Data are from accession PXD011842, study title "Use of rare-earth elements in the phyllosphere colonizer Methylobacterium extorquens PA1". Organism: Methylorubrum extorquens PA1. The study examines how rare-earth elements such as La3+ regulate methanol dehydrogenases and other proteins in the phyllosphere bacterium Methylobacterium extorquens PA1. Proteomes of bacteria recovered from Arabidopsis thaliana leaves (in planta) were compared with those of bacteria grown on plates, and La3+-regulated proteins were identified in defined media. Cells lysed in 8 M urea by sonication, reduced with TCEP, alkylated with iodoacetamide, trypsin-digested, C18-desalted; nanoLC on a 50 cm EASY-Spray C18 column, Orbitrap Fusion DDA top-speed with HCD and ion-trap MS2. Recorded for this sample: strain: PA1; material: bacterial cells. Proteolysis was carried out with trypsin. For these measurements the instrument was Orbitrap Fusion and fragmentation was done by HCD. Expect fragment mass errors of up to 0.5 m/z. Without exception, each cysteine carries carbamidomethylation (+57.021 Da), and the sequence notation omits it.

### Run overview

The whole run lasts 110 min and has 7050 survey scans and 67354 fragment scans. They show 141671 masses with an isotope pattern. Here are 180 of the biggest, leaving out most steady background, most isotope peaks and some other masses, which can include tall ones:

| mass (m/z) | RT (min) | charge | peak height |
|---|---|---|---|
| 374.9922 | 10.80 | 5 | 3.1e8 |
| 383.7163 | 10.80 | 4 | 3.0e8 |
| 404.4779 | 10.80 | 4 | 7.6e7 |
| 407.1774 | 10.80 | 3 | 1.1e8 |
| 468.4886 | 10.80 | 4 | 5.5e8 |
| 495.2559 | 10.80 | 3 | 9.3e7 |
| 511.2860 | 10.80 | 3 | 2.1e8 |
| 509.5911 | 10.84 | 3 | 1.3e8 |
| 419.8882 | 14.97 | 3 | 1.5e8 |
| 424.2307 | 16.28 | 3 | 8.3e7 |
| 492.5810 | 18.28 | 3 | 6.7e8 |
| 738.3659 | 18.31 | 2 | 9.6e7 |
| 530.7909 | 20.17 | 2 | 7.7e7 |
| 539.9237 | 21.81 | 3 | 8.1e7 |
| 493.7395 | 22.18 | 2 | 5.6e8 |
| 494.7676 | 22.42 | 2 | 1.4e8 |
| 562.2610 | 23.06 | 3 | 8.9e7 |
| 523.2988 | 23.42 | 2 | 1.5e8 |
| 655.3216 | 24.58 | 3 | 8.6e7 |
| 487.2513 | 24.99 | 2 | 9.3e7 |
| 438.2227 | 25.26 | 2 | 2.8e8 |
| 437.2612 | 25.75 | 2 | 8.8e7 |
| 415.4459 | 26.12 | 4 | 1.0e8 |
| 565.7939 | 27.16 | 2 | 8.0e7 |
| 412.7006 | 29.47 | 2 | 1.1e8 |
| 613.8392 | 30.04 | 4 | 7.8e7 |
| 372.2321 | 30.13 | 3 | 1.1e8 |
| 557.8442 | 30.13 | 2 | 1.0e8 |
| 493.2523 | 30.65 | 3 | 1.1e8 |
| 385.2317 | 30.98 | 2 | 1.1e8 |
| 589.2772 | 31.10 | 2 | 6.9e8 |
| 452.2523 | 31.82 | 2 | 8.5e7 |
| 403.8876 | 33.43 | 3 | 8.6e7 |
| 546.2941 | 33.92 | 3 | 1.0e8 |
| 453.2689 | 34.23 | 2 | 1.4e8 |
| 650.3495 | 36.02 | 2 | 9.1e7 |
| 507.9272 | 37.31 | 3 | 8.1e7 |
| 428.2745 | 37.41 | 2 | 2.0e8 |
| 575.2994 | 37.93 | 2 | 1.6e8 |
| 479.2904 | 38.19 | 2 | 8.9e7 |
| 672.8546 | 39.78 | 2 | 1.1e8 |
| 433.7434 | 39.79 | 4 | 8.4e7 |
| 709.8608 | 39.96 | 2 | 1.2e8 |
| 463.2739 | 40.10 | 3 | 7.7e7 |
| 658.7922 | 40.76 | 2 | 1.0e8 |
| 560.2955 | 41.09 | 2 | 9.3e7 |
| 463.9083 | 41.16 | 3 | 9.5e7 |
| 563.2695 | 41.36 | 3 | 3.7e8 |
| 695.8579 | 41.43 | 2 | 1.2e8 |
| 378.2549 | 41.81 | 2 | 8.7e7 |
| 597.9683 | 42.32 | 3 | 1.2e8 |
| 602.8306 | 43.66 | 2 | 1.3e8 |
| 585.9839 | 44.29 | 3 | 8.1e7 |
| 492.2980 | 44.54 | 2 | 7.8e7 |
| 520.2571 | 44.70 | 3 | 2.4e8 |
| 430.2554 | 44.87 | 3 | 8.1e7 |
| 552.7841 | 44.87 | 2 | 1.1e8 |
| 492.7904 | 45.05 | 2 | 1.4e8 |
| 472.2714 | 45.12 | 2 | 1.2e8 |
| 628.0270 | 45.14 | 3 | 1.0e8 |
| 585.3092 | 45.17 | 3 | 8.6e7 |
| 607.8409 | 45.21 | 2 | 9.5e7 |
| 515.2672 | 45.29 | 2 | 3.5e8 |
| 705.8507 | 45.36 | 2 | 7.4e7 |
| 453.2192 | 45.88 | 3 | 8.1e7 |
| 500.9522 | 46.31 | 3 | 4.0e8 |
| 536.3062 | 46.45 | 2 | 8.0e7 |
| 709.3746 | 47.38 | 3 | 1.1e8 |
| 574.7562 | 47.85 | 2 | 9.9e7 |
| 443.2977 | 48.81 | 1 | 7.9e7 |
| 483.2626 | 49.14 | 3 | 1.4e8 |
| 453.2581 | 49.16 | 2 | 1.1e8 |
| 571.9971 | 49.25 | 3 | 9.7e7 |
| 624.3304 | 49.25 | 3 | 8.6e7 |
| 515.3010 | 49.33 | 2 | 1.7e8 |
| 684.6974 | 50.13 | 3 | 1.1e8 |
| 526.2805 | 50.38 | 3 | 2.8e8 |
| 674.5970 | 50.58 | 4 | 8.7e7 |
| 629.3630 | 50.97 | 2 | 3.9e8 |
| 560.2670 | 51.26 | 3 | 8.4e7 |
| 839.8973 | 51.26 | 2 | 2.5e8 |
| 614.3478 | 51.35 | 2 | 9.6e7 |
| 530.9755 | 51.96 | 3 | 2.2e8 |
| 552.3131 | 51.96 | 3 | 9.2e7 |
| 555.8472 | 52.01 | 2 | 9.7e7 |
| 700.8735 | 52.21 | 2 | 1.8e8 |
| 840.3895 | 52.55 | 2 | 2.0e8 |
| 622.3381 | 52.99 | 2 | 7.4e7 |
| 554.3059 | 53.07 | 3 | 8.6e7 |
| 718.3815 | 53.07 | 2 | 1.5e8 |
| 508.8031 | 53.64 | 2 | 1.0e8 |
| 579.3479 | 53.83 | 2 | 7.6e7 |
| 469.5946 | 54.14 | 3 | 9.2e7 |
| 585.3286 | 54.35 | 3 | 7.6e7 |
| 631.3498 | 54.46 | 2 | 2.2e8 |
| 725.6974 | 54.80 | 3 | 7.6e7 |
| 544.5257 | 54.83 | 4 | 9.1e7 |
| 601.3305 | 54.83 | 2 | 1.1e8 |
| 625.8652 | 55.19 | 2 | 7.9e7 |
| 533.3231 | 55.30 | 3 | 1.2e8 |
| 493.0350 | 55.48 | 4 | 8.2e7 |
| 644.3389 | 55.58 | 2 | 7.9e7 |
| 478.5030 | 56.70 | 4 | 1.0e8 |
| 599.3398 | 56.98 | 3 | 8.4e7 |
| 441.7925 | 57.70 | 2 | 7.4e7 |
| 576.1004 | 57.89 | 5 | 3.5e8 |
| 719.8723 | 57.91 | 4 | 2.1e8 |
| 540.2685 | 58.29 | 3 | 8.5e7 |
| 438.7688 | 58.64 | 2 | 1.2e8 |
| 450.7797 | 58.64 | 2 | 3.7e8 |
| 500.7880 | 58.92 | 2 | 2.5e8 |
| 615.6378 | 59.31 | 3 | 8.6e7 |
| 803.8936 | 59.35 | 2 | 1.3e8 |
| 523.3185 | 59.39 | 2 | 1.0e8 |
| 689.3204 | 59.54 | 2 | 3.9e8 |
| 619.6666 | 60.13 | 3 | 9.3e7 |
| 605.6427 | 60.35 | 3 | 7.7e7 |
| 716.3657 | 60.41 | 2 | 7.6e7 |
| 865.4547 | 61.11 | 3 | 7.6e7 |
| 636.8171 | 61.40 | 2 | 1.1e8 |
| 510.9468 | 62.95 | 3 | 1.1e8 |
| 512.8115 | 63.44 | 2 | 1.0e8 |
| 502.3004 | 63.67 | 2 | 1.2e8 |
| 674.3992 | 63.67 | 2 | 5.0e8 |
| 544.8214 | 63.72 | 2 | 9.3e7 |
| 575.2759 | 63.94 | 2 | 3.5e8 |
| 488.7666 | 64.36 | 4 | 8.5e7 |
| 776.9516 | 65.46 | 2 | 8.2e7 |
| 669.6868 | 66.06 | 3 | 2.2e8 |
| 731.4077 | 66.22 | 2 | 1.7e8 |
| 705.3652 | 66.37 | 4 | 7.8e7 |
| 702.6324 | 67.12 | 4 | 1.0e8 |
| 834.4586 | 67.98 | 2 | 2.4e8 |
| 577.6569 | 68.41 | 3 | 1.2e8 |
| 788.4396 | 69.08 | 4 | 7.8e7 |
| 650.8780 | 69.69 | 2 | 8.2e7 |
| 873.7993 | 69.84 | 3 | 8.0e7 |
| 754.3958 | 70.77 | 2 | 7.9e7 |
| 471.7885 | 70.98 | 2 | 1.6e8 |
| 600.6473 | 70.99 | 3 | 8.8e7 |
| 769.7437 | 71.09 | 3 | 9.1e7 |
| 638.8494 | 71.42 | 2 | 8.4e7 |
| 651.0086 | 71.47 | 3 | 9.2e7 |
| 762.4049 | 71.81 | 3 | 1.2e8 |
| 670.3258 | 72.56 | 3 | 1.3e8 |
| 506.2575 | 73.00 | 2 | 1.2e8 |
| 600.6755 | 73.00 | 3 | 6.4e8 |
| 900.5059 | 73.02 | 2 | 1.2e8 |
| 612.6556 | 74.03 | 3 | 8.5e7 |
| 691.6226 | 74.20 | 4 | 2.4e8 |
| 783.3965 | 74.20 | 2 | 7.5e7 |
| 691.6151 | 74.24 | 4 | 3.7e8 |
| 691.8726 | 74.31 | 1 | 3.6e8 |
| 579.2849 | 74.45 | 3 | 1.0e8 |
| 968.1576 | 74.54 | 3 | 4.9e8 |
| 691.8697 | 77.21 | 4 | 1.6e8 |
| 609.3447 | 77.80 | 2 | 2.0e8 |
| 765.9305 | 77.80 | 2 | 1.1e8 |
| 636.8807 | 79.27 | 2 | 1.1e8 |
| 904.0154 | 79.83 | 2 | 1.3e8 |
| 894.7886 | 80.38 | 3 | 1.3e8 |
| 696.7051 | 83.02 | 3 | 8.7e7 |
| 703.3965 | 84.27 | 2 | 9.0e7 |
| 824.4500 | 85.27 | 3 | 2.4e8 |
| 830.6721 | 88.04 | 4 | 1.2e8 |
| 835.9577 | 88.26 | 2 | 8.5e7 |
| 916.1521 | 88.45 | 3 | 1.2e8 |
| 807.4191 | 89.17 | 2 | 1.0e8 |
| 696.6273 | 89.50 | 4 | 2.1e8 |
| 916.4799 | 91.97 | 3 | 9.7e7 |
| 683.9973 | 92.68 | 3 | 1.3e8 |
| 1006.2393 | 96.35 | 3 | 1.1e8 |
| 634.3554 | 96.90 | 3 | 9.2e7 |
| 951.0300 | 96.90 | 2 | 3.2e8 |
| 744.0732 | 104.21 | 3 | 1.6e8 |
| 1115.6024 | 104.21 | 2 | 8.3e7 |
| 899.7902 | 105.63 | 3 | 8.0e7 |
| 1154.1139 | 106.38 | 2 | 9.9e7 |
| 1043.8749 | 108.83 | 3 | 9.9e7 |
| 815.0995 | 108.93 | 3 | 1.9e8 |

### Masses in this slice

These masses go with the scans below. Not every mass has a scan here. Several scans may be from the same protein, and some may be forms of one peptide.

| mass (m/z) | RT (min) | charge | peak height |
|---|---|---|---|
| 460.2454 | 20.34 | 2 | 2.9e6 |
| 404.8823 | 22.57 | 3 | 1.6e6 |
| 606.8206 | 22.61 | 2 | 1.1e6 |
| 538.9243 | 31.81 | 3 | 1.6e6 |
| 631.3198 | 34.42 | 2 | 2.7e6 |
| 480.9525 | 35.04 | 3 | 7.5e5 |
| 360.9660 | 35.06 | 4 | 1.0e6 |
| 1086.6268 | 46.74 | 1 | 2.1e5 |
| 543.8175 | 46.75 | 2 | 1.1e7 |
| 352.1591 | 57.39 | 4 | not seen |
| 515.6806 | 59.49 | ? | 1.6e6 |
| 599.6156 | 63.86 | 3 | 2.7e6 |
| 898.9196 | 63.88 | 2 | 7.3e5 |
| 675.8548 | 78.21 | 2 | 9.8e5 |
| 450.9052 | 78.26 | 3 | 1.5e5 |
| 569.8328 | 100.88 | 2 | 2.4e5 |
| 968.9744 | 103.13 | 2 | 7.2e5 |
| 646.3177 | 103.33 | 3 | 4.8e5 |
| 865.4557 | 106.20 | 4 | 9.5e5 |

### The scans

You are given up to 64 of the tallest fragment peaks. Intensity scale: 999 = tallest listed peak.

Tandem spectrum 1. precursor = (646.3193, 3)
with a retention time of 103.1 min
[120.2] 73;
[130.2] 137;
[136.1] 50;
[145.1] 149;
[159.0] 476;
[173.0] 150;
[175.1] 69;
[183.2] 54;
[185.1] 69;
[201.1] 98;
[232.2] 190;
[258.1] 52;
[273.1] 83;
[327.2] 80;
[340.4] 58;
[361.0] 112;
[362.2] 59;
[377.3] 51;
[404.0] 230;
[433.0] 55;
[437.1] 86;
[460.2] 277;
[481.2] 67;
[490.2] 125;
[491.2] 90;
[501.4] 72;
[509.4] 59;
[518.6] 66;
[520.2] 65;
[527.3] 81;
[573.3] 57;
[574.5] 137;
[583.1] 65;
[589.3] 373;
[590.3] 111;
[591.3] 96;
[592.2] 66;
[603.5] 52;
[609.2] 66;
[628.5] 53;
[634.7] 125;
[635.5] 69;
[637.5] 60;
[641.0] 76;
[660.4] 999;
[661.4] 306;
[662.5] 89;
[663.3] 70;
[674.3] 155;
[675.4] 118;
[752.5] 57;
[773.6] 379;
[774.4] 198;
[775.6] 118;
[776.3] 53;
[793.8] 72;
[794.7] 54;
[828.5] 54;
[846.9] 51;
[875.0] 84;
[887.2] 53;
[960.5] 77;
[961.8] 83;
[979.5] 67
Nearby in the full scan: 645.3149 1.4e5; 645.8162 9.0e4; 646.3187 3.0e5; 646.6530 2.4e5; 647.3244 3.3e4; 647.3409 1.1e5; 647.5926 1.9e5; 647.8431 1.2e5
Assigned peaks: 175.1 (y1); 232.2 (y2); 361.0 (y3); 460.2 (y4); 589.3 (y5); 660.4 (y6); 773.6 (y7); 173.0 (b2); 609.2 (b6); 490.2 (b10^2+); 520.2 (b5-H2O); 960.5 (b10-H2O); 145.1 (a2); 136.1 (immonium Y); 159.0 (immonium W); 590.3 (y5 isotope); 661.4 (y6 isotope); 774.4 (y7 isotope)
Sequence: TASYDAAIANWLAEVEGR 0.99
Protein: Bifunctional purine biosynthesis protein PurH (purH, B7KPP2, Methylorubrum extorquens)

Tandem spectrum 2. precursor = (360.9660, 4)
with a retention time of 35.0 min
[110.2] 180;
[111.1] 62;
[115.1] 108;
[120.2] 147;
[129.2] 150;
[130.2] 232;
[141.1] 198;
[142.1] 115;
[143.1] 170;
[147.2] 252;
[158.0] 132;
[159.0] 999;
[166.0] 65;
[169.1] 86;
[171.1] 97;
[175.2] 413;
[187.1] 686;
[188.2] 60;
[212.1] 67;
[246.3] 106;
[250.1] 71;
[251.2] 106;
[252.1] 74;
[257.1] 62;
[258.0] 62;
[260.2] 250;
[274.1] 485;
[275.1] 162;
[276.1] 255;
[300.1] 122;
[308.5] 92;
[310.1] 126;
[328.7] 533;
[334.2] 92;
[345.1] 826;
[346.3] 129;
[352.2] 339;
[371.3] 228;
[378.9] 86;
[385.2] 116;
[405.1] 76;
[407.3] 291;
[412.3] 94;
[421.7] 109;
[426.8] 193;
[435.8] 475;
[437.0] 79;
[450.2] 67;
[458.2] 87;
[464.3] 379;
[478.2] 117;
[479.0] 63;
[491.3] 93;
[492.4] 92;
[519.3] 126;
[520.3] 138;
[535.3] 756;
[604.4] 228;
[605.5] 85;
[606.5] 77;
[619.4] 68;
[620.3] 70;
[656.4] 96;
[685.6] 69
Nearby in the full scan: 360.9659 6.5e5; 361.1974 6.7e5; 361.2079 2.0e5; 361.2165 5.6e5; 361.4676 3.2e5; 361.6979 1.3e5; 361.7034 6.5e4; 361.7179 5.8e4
Assigned peaks: 175.2 (y1); 274.1 (y2); 345.1 (y3); 458.2 (y4); 352.2 (b3); 520.3 (b5); 619.4 (b6); 378.9 (b7^2+); 407.3 (b8^2+); 435.8 (b9^2+); 328.7 (b10^3+); 158.0 (y1-NH3); 257.1 (y2-NH3); 334.2 (b3-H2O); 426.8 (b9-H2O^2+); 187.1 (a2)
Sequence: TLHPAVHGGLLAVR 0.99
Protein: Bifunctional purine biosynthesis protein PurH (purH, B7KPP2, Methylorubrum extorquens)

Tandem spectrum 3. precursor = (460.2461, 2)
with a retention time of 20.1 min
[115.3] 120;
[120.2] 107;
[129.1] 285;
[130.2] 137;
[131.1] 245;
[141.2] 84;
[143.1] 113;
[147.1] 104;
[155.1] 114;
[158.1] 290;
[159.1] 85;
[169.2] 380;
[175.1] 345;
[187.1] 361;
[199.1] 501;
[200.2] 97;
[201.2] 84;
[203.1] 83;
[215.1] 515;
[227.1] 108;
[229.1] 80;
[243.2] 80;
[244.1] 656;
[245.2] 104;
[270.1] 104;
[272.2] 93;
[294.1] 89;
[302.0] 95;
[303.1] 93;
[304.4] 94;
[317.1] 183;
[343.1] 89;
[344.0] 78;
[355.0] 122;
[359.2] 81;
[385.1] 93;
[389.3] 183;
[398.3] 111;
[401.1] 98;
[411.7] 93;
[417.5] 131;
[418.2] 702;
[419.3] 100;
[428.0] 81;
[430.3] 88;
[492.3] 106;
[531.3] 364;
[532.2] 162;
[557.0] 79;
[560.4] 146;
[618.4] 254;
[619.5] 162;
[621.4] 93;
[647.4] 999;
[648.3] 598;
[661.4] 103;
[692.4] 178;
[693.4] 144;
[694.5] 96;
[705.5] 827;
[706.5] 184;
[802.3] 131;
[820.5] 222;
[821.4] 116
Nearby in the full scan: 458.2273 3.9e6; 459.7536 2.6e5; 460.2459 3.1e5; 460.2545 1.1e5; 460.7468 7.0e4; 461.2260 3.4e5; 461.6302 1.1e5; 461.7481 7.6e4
Assigned peaks: 175.1 (y1); 317.1 (y3); 418.2 (y4); 531.3 (y5); 618.4 (y6); 705.5 (y7); 820.5 (y8); 215.1 (b2); 302.0 (b3); 389.3 (b4); 158.1 (y1-NH3); 187.1 (a2); 419.3 (y4 isotope); 532.2 (y5 isotope); 706.5 (y7 isotope); 821.4 (y8 isotope)
Sequence: VDSSITAAR 0.99
Protein: Bifunctional purine biosynthesis protein PurH (purH, B7KPP2, Methylorubrum extorquens)

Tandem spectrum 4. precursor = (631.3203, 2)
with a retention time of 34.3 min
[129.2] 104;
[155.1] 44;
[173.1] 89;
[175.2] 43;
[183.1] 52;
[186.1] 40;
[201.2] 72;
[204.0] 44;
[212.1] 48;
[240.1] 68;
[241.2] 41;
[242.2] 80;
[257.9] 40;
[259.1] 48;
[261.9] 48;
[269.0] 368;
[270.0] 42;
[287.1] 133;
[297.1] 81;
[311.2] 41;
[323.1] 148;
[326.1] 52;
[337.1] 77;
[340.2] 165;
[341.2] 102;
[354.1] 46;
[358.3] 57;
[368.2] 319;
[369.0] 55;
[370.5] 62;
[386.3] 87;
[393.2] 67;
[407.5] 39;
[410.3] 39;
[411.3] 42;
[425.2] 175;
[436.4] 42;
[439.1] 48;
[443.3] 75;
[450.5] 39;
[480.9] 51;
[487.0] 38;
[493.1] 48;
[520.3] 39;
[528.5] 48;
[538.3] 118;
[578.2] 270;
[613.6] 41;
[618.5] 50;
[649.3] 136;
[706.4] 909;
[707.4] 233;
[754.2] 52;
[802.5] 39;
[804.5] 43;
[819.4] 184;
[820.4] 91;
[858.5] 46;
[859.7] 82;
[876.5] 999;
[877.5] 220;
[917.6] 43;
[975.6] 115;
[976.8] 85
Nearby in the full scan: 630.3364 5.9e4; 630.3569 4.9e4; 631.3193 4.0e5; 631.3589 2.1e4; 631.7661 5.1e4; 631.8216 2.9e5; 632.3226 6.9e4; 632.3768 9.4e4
Assigned peaks: 175.2 (y1); 393.2 (y3); 578.2 (y5); 649.3 (y6); 706.4 (y7); 819.4 (y8); 410.3 (y8^2+); 876.5 (y9); 975.6 (y10); 186.1 (b3); 287.1 (b4); 386.3 (b5); 443.3 (b6); 802.5 (y8-NH3); 858.5 (y9-H2O); 269.0 (b4-H2O); 368.2 (b5-H2O); 425.2 (b6-H2O); 538.3 (b7-H2O); 259.1 (a4); 358.3 (a5); 369.0 (b5-H2O isotope); 707.4 (y7 isotope); 820.4 (y8 isotope); 877.5 (y9 isotope)
Sequence: GGATVGIGAGQMSR 0.99
Protein: Bifunctional purine biosynthesis protein PurH (purH, B7KPP2, Methylorubrum extorquens)

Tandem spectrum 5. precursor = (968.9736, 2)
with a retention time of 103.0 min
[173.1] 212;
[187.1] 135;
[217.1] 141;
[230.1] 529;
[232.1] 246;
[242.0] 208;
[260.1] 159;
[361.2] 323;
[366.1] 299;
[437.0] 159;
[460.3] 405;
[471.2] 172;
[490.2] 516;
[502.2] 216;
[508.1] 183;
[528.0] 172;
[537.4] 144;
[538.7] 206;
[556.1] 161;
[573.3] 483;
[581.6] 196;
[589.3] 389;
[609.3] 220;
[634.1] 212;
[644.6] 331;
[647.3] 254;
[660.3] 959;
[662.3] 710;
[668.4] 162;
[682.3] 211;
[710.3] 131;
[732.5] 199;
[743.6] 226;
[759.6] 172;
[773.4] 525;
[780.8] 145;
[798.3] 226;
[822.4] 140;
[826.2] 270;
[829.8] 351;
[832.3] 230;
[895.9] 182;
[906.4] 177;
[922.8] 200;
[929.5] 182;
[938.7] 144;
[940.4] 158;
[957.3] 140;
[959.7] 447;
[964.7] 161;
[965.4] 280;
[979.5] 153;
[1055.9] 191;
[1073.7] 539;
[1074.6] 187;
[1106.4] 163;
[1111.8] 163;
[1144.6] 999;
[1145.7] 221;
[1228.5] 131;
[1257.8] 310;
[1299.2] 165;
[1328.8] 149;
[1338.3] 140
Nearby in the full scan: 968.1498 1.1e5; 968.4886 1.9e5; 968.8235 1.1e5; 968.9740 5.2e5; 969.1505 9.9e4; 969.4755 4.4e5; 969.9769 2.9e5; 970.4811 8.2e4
Same neutral mass as scan 1, at another charge and at about the same time. The peaks in common include scan 1's b2, b6, y3, y4, y5, y6 and y7.
Assigned peaks: 361.2 (y3); 460.3 (y4); 589.3 (y5); 660.3 (y6); 773.4 (y7); 1073.7 (y9); 537.4 (y9^2+); 1144.6 (y10); 1257.8 (y11); 1328.8 (y12); 173.1 (b2); 260.1 (b3); 609.3 (b6); 662.3 (b7-H2O); 232.1 (y2 or a3); 959.7 (precursor-H2O^2+); 1074.6 (y9 isotope); 1145.7 (y10 isotope)
Sequence: TASYDAAIANWLAEVEGR 0.99
Protein: Bifunctional purine biosynthesis protein PurH (purH, B7KPP2, Methylorubrum extorquens)

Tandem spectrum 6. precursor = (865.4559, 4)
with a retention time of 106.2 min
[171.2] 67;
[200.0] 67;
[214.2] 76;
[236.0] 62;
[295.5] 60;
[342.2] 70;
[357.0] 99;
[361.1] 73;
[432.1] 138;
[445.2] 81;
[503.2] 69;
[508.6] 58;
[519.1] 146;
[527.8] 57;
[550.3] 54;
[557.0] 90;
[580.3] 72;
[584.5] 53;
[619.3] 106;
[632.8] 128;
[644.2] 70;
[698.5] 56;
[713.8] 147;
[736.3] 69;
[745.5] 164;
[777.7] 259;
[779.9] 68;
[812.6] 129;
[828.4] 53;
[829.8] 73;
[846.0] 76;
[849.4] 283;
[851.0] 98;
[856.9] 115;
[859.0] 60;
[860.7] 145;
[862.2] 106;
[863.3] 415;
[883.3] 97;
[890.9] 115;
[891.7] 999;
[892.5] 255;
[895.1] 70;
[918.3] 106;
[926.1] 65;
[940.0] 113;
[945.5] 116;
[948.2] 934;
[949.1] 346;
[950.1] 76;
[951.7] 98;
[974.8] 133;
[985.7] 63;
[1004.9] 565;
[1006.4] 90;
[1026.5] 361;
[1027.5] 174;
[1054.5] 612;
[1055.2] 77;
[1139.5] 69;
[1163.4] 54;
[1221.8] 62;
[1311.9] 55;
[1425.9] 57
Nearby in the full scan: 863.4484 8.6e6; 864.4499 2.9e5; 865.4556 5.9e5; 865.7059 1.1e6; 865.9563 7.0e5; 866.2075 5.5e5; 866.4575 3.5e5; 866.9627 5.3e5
Assigned peaks: 619.3 (y5); 1026.5 (y8); 1139.5 (y9); 713.8 (b14^2+); 777.7 (b16^2+); 891.7 (b18^2+); 948.2 (b19^2+); 1004.9 (b20^2+); 1054.5 (b21^2+); 432.1 (b8^2+ or y7^2+); 863.3 (y7 or b8); 1027.5 (y8 isotope)
Sequence: DNPEHQAALAAHGIGAIDLLVVNLYPFEETLK 0.90
Protein: Bifunctional purine biosynthesis protein PurH (purH, B7KPP2, Methylorubrum extorquens)

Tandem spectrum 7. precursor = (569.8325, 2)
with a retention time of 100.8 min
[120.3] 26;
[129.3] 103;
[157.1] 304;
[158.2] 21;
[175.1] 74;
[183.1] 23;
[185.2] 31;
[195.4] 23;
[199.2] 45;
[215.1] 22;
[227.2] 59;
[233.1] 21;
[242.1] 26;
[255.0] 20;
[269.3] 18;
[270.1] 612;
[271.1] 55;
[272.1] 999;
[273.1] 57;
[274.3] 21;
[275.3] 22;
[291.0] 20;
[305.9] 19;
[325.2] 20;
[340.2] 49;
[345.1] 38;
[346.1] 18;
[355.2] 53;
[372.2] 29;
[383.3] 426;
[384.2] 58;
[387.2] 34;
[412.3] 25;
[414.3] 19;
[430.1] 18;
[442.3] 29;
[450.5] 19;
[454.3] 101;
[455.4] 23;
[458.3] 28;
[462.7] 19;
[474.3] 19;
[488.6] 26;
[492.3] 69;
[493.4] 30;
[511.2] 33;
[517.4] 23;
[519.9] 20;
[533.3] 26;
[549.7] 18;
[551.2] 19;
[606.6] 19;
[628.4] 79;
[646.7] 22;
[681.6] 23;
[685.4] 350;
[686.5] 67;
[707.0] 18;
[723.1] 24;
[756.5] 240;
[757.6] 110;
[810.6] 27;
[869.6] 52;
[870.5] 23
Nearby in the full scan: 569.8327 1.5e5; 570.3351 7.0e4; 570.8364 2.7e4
Assigned peaks: 175.1 (y1); 272.1 (y2); 387.2 (y3); 458.3 (y4); 628.4 (y6); 685.4 (y7); 756.5 (y8); 157.1 (b1); 270.1 (b2); 383.3 (b3); 454.3 (b4); 681.6 (b7); 129.3 (a1); 355.2 (a3); 384.2 (b3 isotope); 455.4 (b4 isotope); 686.5 (y7 isotope); 757.6 (y8 isotope)
Sequence: [Carbamyl]-LLLAGGLADPR 0.90
Protein: Bifunctional purine biosynthesis protein PurH (purH, B7KPP2, Methylorubrum extorquens)

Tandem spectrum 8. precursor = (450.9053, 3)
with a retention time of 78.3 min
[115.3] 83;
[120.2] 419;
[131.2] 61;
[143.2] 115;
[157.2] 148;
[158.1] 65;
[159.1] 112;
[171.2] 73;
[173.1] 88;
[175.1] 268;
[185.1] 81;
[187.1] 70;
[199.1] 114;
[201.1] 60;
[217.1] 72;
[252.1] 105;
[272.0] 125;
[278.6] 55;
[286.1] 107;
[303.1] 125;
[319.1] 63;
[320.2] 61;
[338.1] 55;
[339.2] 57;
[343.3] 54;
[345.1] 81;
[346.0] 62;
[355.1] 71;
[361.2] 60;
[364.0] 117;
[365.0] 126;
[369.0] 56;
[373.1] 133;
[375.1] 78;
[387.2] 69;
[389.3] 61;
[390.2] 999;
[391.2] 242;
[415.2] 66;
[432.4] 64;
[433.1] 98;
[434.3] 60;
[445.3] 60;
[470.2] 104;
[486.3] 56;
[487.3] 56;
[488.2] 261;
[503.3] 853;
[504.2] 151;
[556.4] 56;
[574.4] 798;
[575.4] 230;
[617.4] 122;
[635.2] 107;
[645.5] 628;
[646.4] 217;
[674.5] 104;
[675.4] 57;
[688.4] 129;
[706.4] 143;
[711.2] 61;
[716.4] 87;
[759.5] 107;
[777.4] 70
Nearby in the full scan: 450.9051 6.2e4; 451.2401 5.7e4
Assigned peaks: 175.1 (y1); 303.1 (y2); 390.2 (y3); 503.3 (y4); 252.1 (y4^2+); 574.4 (y5); 645.5 (y6); 716.4 (y7); 432.4 (y8^2+); 159.1 (b2); 272.0 (b3); 488.2 (b5); 635.2 (b6); 706.4 (b7); 777.4 (b8); 389.3 (b8^2+); 486.3 (y4-NH3); 556.4 (y5-H2O); 470.2 (b5-H2O); 131.2 (a2); 373.1 (b4 or y3-NH3); 120.2 (immonium F); 391.2 (y3 isotope); 504.2 (y4 isotope); 575.4 (y5 isotope); 646.4 (y6 isotope)
Sequence: TGLTDFAAALSQR 0.99
Protein: Bifunctional purine biosynthesis protein PurH (purH, B7KPP2, Methylorubrum extorquens)

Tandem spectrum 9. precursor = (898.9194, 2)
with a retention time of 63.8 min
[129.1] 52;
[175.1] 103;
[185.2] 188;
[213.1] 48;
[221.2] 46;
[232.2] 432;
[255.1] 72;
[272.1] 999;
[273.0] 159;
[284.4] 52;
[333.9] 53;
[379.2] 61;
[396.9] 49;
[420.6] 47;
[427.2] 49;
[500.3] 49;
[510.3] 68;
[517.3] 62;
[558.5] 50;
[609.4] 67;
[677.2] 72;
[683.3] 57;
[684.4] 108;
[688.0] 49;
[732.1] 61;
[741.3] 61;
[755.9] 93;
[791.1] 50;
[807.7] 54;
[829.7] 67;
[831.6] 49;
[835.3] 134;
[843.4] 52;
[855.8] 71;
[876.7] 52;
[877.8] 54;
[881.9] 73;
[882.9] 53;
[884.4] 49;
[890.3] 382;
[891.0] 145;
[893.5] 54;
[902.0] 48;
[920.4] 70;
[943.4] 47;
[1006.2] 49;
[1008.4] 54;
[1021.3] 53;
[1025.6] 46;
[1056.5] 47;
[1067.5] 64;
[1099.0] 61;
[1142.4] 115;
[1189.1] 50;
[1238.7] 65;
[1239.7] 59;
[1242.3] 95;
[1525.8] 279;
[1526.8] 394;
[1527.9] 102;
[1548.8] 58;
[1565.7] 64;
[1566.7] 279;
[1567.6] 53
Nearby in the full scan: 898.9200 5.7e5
Assigned peaks: 175.1 (y1); 232.2 (y2); 609.4 (y5); 835.3 (y7); 558.5 (b5); 1565.7 (b13); 427.2 (b4-H2O); 1548.8 (b13-NH3); 890.3 (precursor-H2O^2+)
Sequence: EVSELTRFPEMMDGR 0.99
Protein: Bifunctional purine biosynthesis protein PurH (purH, B7KPP2, Methylorubrum extorquens)

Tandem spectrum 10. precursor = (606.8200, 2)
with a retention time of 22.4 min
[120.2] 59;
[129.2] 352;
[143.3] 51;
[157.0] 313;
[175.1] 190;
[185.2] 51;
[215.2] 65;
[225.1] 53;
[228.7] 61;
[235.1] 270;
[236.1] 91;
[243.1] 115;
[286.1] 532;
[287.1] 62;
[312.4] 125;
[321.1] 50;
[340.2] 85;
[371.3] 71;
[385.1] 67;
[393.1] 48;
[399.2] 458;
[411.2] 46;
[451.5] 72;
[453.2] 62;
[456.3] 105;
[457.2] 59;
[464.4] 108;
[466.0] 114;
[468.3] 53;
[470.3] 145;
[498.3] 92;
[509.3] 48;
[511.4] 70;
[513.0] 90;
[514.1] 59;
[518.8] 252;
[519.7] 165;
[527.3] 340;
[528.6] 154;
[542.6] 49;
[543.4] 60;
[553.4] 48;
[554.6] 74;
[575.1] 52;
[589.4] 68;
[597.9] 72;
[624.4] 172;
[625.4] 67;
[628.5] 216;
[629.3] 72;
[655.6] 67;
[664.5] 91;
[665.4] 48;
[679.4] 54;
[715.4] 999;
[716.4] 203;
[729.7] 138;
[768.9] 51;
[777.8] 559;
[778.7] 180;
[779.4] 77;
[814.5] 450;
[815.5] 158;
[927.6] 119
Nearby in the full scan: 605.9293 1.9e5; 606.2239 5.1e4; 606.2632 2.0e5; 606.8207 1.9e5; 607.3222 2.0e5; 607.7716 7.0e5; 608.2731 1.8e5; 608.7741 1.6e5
Assigned peaks: 175.1 (y1); 312.4 (y2); 470.3 (y4); 527.3 (y5); 628.5 (y6); 715.4 (y7); 814.5 (y8); 927.6 (y9); 464.4 (y9^2+); 157.0 (b2); 286.1 (b3); 399.2 (b4); 498.3 (b5); 453.2 (y4-NH3); 509.3 (y5-H2O); 129.2 (a2); 371.3 (a4); 597.9 (precursor-H2O^2+); 629.3 (y6 isotope); 716.4 (y7 isotope); 815.5 (y8 isotope)
Sequence: GVELVSTGGTHR 0.99
Protein: Bifunctional purine biosynthesis protein PurH (purH, B7KPP2, Methylorubrum extorquens)

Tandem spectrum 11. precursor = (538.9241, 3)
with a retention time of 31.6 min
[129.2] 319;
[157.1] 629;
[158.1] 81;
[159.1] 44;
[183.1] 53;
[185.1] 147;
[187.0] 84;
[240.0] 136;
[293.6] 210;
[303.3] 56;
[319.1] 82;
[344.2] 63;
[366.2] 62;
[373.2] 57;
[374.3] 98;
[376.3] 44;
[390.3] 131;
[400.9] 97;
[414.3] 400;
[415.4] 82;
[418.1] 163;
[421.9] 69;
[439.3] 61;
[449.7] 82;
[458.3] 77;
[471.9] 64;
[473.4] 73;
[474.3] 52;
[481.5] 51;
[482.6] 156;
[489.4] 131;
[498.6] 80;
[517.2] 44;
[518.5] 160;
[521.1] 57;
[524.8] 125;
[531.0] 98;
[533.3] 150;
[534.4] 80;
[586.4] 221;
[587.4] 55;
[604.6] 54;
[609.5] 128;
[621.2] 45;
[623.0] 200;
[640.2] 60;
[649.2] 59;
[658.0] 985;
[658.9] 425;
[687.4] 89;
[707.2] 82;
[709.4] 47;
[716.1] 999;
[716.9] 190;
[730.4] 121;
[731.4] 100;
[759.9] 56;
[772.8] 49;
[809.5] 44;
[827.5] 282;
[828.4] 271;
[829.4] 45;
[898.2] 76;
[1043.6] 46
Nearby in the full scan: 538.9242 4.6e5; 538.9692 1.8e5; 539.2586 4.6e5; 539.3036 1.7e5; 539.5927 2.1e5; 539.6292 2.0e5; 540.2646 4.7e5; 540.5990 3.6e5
Assigned peaks: no ion series assigned
Sequence: not identified

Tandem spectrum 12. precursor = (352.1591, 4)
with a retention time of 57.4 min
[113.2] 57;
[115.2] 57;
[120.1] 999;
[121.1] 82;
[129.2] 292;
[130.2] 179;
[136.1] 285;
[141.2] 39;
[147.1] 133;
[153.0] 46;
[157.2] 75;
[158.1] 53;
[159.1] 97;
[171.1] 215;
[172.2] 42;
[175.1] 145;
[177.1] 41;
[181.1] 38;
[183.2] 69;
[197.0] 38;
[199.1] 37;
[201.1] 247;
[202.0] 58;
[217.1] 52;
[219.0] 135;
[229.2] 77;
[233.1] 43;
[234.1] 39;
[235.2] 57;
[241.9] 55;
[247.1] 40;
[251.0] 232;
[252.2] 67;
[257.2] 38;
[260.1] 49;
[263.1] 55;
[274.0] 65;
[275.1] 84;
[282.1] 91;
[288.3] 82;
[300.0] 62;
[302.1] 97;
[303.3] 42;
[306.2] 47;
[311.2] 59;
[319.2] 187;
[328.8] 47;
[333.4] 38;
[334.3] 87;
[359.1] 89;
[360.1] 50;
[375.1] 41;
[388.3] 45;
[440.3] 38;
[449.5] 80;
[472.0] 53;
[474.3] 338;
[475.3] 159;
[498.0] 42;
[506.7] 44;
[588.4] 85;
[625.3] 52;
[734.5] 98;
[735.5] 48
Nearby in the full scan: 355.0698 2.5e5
Assigned peaks: no ion series assigned
Sequence: no peptide assigned

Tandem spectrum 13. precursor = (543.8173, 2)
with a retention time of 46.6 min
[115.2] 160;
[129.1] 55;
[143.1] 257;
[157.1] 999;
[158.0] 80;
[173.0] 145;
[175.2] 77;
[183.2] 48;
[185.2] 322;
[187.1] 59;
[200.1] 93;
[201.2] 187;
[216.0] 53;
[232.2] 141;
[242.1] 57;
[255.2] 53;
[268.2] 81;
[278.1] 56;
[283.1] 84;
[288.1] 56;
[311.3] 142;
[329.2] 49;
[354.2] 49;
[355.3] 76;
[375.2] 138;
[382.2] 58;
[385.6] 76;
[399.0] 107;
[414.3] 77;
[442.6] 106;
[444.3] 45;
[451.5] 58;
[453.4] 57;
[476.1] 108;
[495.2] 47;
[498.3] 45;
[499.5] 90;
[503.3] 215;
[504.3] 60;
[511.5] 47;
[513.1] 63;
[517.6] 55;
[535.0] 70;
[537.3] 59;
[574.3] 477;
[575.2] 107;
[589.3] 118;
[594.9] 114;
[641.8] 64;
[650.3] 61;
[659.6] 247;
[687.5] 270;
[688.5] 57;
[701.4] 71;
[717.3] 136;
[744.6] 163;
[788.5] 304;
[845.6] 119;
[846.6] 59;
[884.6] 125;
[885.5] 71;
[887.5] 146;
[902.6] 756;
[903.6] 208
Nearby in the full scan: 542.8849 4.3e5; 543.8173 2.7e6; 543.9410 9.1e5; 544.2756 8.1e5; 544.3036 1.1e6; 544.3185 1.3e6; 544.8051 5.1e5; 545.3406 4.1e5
Assigned peaks: 175.2 (y1); 375.2 (y3); 503.3 (y4); 574.3 (y5); 687.5 (y6); 788.5 (y7); 845.6 (y8); 902.6 (y9); 185.2 (b2); 242.1 (b3); 499.5 (y10-H2O^2+); 382.2 (b5-H2O); 157.1 (a2); 884.6 (y9-H2O or a10); 535.0 (precursor-H2O^2+); 504.3 (y4 isotope); 575.2 (y5 isotope); 688.5 (y6 isotope); 846.6 (y8 isotope); 903.6 (y9 isotope)
Sequence: ALGGTLAQSLR 0.99
Protein: Bifunctional purine biosynthesis protein PurH (purH, B7KPP2, Methylorubrum extorquens)

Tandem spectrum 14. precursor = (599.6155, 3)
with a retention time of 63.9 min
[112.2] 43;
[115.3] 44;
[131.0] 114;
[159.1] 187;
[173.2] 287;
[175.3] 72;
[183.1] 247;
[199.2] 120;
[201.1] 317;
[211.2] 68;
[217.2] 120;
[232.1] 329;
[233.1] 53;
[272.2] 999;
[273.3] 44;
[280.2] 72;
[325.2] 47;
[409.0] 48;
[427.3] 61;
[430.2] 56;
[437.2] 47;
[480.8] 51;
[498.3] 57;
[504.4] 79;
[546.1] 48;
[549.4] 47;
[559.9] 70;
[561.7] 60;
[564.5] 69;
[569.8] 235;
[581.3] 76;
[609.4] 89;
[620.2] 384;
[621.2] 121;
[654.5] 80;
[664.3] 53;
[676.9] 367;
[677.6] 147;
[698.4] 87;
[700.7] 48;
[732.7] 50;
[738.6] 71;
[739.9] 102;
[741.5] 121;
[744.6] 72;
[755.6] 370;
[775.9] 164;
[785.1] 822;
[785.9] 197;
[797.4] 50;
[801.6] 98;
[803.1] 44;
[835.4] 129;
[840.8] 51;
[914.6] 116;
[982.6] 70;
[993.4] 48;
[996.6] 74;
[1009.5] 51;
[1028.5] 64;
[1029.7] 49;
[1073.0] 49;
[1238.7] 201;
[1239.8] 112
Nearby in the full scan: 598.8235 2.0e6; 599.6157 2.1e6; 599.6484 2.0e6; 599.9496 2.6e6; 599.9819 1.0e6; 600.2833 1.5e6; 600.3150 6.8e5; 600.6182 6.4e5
The same neutral mass as scan 9, in a different charge state and at about the same time. Shared peaks include that scan's y1, y2, y5 and y7.
Assigned peaks: 175.3 (y1); 232.1 (y2); 609.4 (y5); 835.4 (y7); 982.6 (y8); 569.8 (y9^2+); 620.2 (y10^2+); 676.9 (y11^2+); 741.5 (y12^2+); 785.1 (y13^2+); 775.9 (y13-H2O^2+); 211.2 (b2-H2O); 427.3 (b4-H2O); 797.4 (b7-H2O); 803.1 (b14-H2O^2+); 201.1 (a2)
Sequence: EVSELTRFPEMMDGR 0.99
Protein: Bifunctional purine biosynthesis protein PurH (purH, B7KPP2, Methylorubrum extorquens)

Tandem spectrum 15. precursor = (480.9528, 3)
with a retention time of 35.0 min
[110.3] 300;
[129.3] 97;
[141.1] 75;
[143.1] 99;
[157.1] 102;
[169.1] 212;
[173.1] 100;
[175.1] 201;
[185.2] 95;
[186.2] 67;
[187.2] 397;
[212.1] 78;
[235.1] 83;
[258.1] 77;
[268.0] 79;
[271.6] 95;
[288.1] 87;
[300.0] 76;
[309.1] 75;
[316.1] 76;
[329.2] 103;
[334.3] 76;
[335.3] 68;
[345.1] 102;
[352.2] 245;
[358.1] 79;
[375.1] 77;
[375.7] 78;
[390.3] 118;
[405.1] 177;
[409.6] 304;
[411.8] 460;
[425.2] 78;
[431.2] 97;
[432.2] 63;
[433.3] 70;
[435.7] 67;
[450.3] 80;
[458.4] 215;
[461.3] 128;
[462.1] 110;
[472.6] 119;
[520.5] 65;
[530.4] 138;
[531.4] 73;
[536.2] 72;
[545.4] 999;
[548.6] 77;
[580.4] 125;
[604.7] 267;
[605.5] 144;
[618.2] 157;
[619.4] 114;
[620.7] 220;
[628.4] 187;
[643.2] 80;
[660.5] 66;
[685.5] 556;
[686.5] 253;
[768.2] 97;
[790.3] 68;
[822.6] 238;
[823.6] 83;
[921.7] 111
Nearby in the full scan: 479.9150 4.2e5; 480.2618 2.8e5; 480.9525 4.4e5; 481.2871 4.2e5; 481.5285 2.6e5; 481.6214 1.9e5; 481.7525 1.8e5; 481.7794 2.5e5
The same neutral mass as scan 2, at another charge and at about the same time. The peaks in common include scan 2's b3, b5, b9^2+, y1, y3 and y4.
Assigned peaks: 175.1 (y1); 345.1 (y3); 173.1 (y3^2+); 458.4 (y4); 628.4 (y6); 685.5 (y7); 822.6 (y8); 411.8 (y8^2+); 921.7 (y9); 461.3 (y9^2+); 545.4 (y11^2+); 409.6 (y12^3+); 352.2 (b3); 520.5 (b5); 435.7 (b9^2+); 157.1 (y1-H2O); 431.2 (b4-H2O); 187.2 (a2); 110.3 (immonium H); 686.5 (y7 isotope); 823.6 (y8 isotope)
Sequence: TLHPAVHGGLLAVR 0.99
Protein: Bifunctional purine biosynthesis protein PurH (purH, B7KPP2, Methylorubrum extorquens)

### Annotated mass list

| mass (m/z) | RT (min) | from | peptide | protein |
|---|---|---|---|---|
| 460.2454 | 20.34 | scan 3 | VDSSITAAR | purH |
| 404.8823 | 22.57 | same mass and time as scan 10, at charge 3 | GVELVSTGGTHR | purH |
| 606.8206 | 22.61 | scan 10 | GVELVSTGGTHR | purH |
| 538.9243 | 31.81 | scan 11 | unlabelled | - |
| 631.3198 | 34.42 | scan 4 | GGATVGIGAGQMSR | purH |
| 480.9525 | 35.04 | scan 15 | TLHPAVHGGLLAVR | purH |
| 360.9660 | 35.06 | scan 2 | TLHPAVHGGLLAVR | purH |
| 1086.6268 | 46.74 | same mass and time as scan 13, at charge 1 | ALGGTLAQSLR | purH |
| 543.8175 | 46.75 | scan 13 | ALGGTLAQSLR | purH |
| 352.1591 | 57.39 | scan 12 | unlabelled | - |
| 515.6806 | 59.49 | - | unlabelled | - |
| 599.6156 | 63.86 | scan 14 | EVSELTRFPEMMDGR | purH |
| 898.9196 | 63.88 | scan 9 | EVSELTRFPEMMDGR | purH |
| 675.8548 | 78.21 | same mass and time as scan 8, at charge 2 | TGLTDFAAALSQR | purH |
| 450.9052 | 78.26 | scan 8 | TGLTDFAAALSQR | purH |
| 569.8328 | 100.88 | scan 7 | [Carbamyl]-LLLAGGLADPR | purH |
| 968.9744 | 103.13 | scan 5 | TASYDAAIANWLAEVEGR | purH |
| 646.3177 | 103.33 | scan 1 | TASYDAAIANWLAEVEGR | purH |
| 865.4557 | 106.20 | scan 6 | DNPEHQAALAAHGIGAIDLLVVNLYPFEETLK | purH |

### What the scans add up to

- Scans 1, 2, 3, 4, 5, 6, 7, 8, 9, 10, 13, 14 and 15: 10 peptides of Bifunctional purine biosynthesis protein PurH (purH, B7KPP2, Methylorubrum extorquens). These scans cover residues 19-43, 54-68, 71-116, 185-202, 210-220, 359-369 and 433-455 of its 532 residues.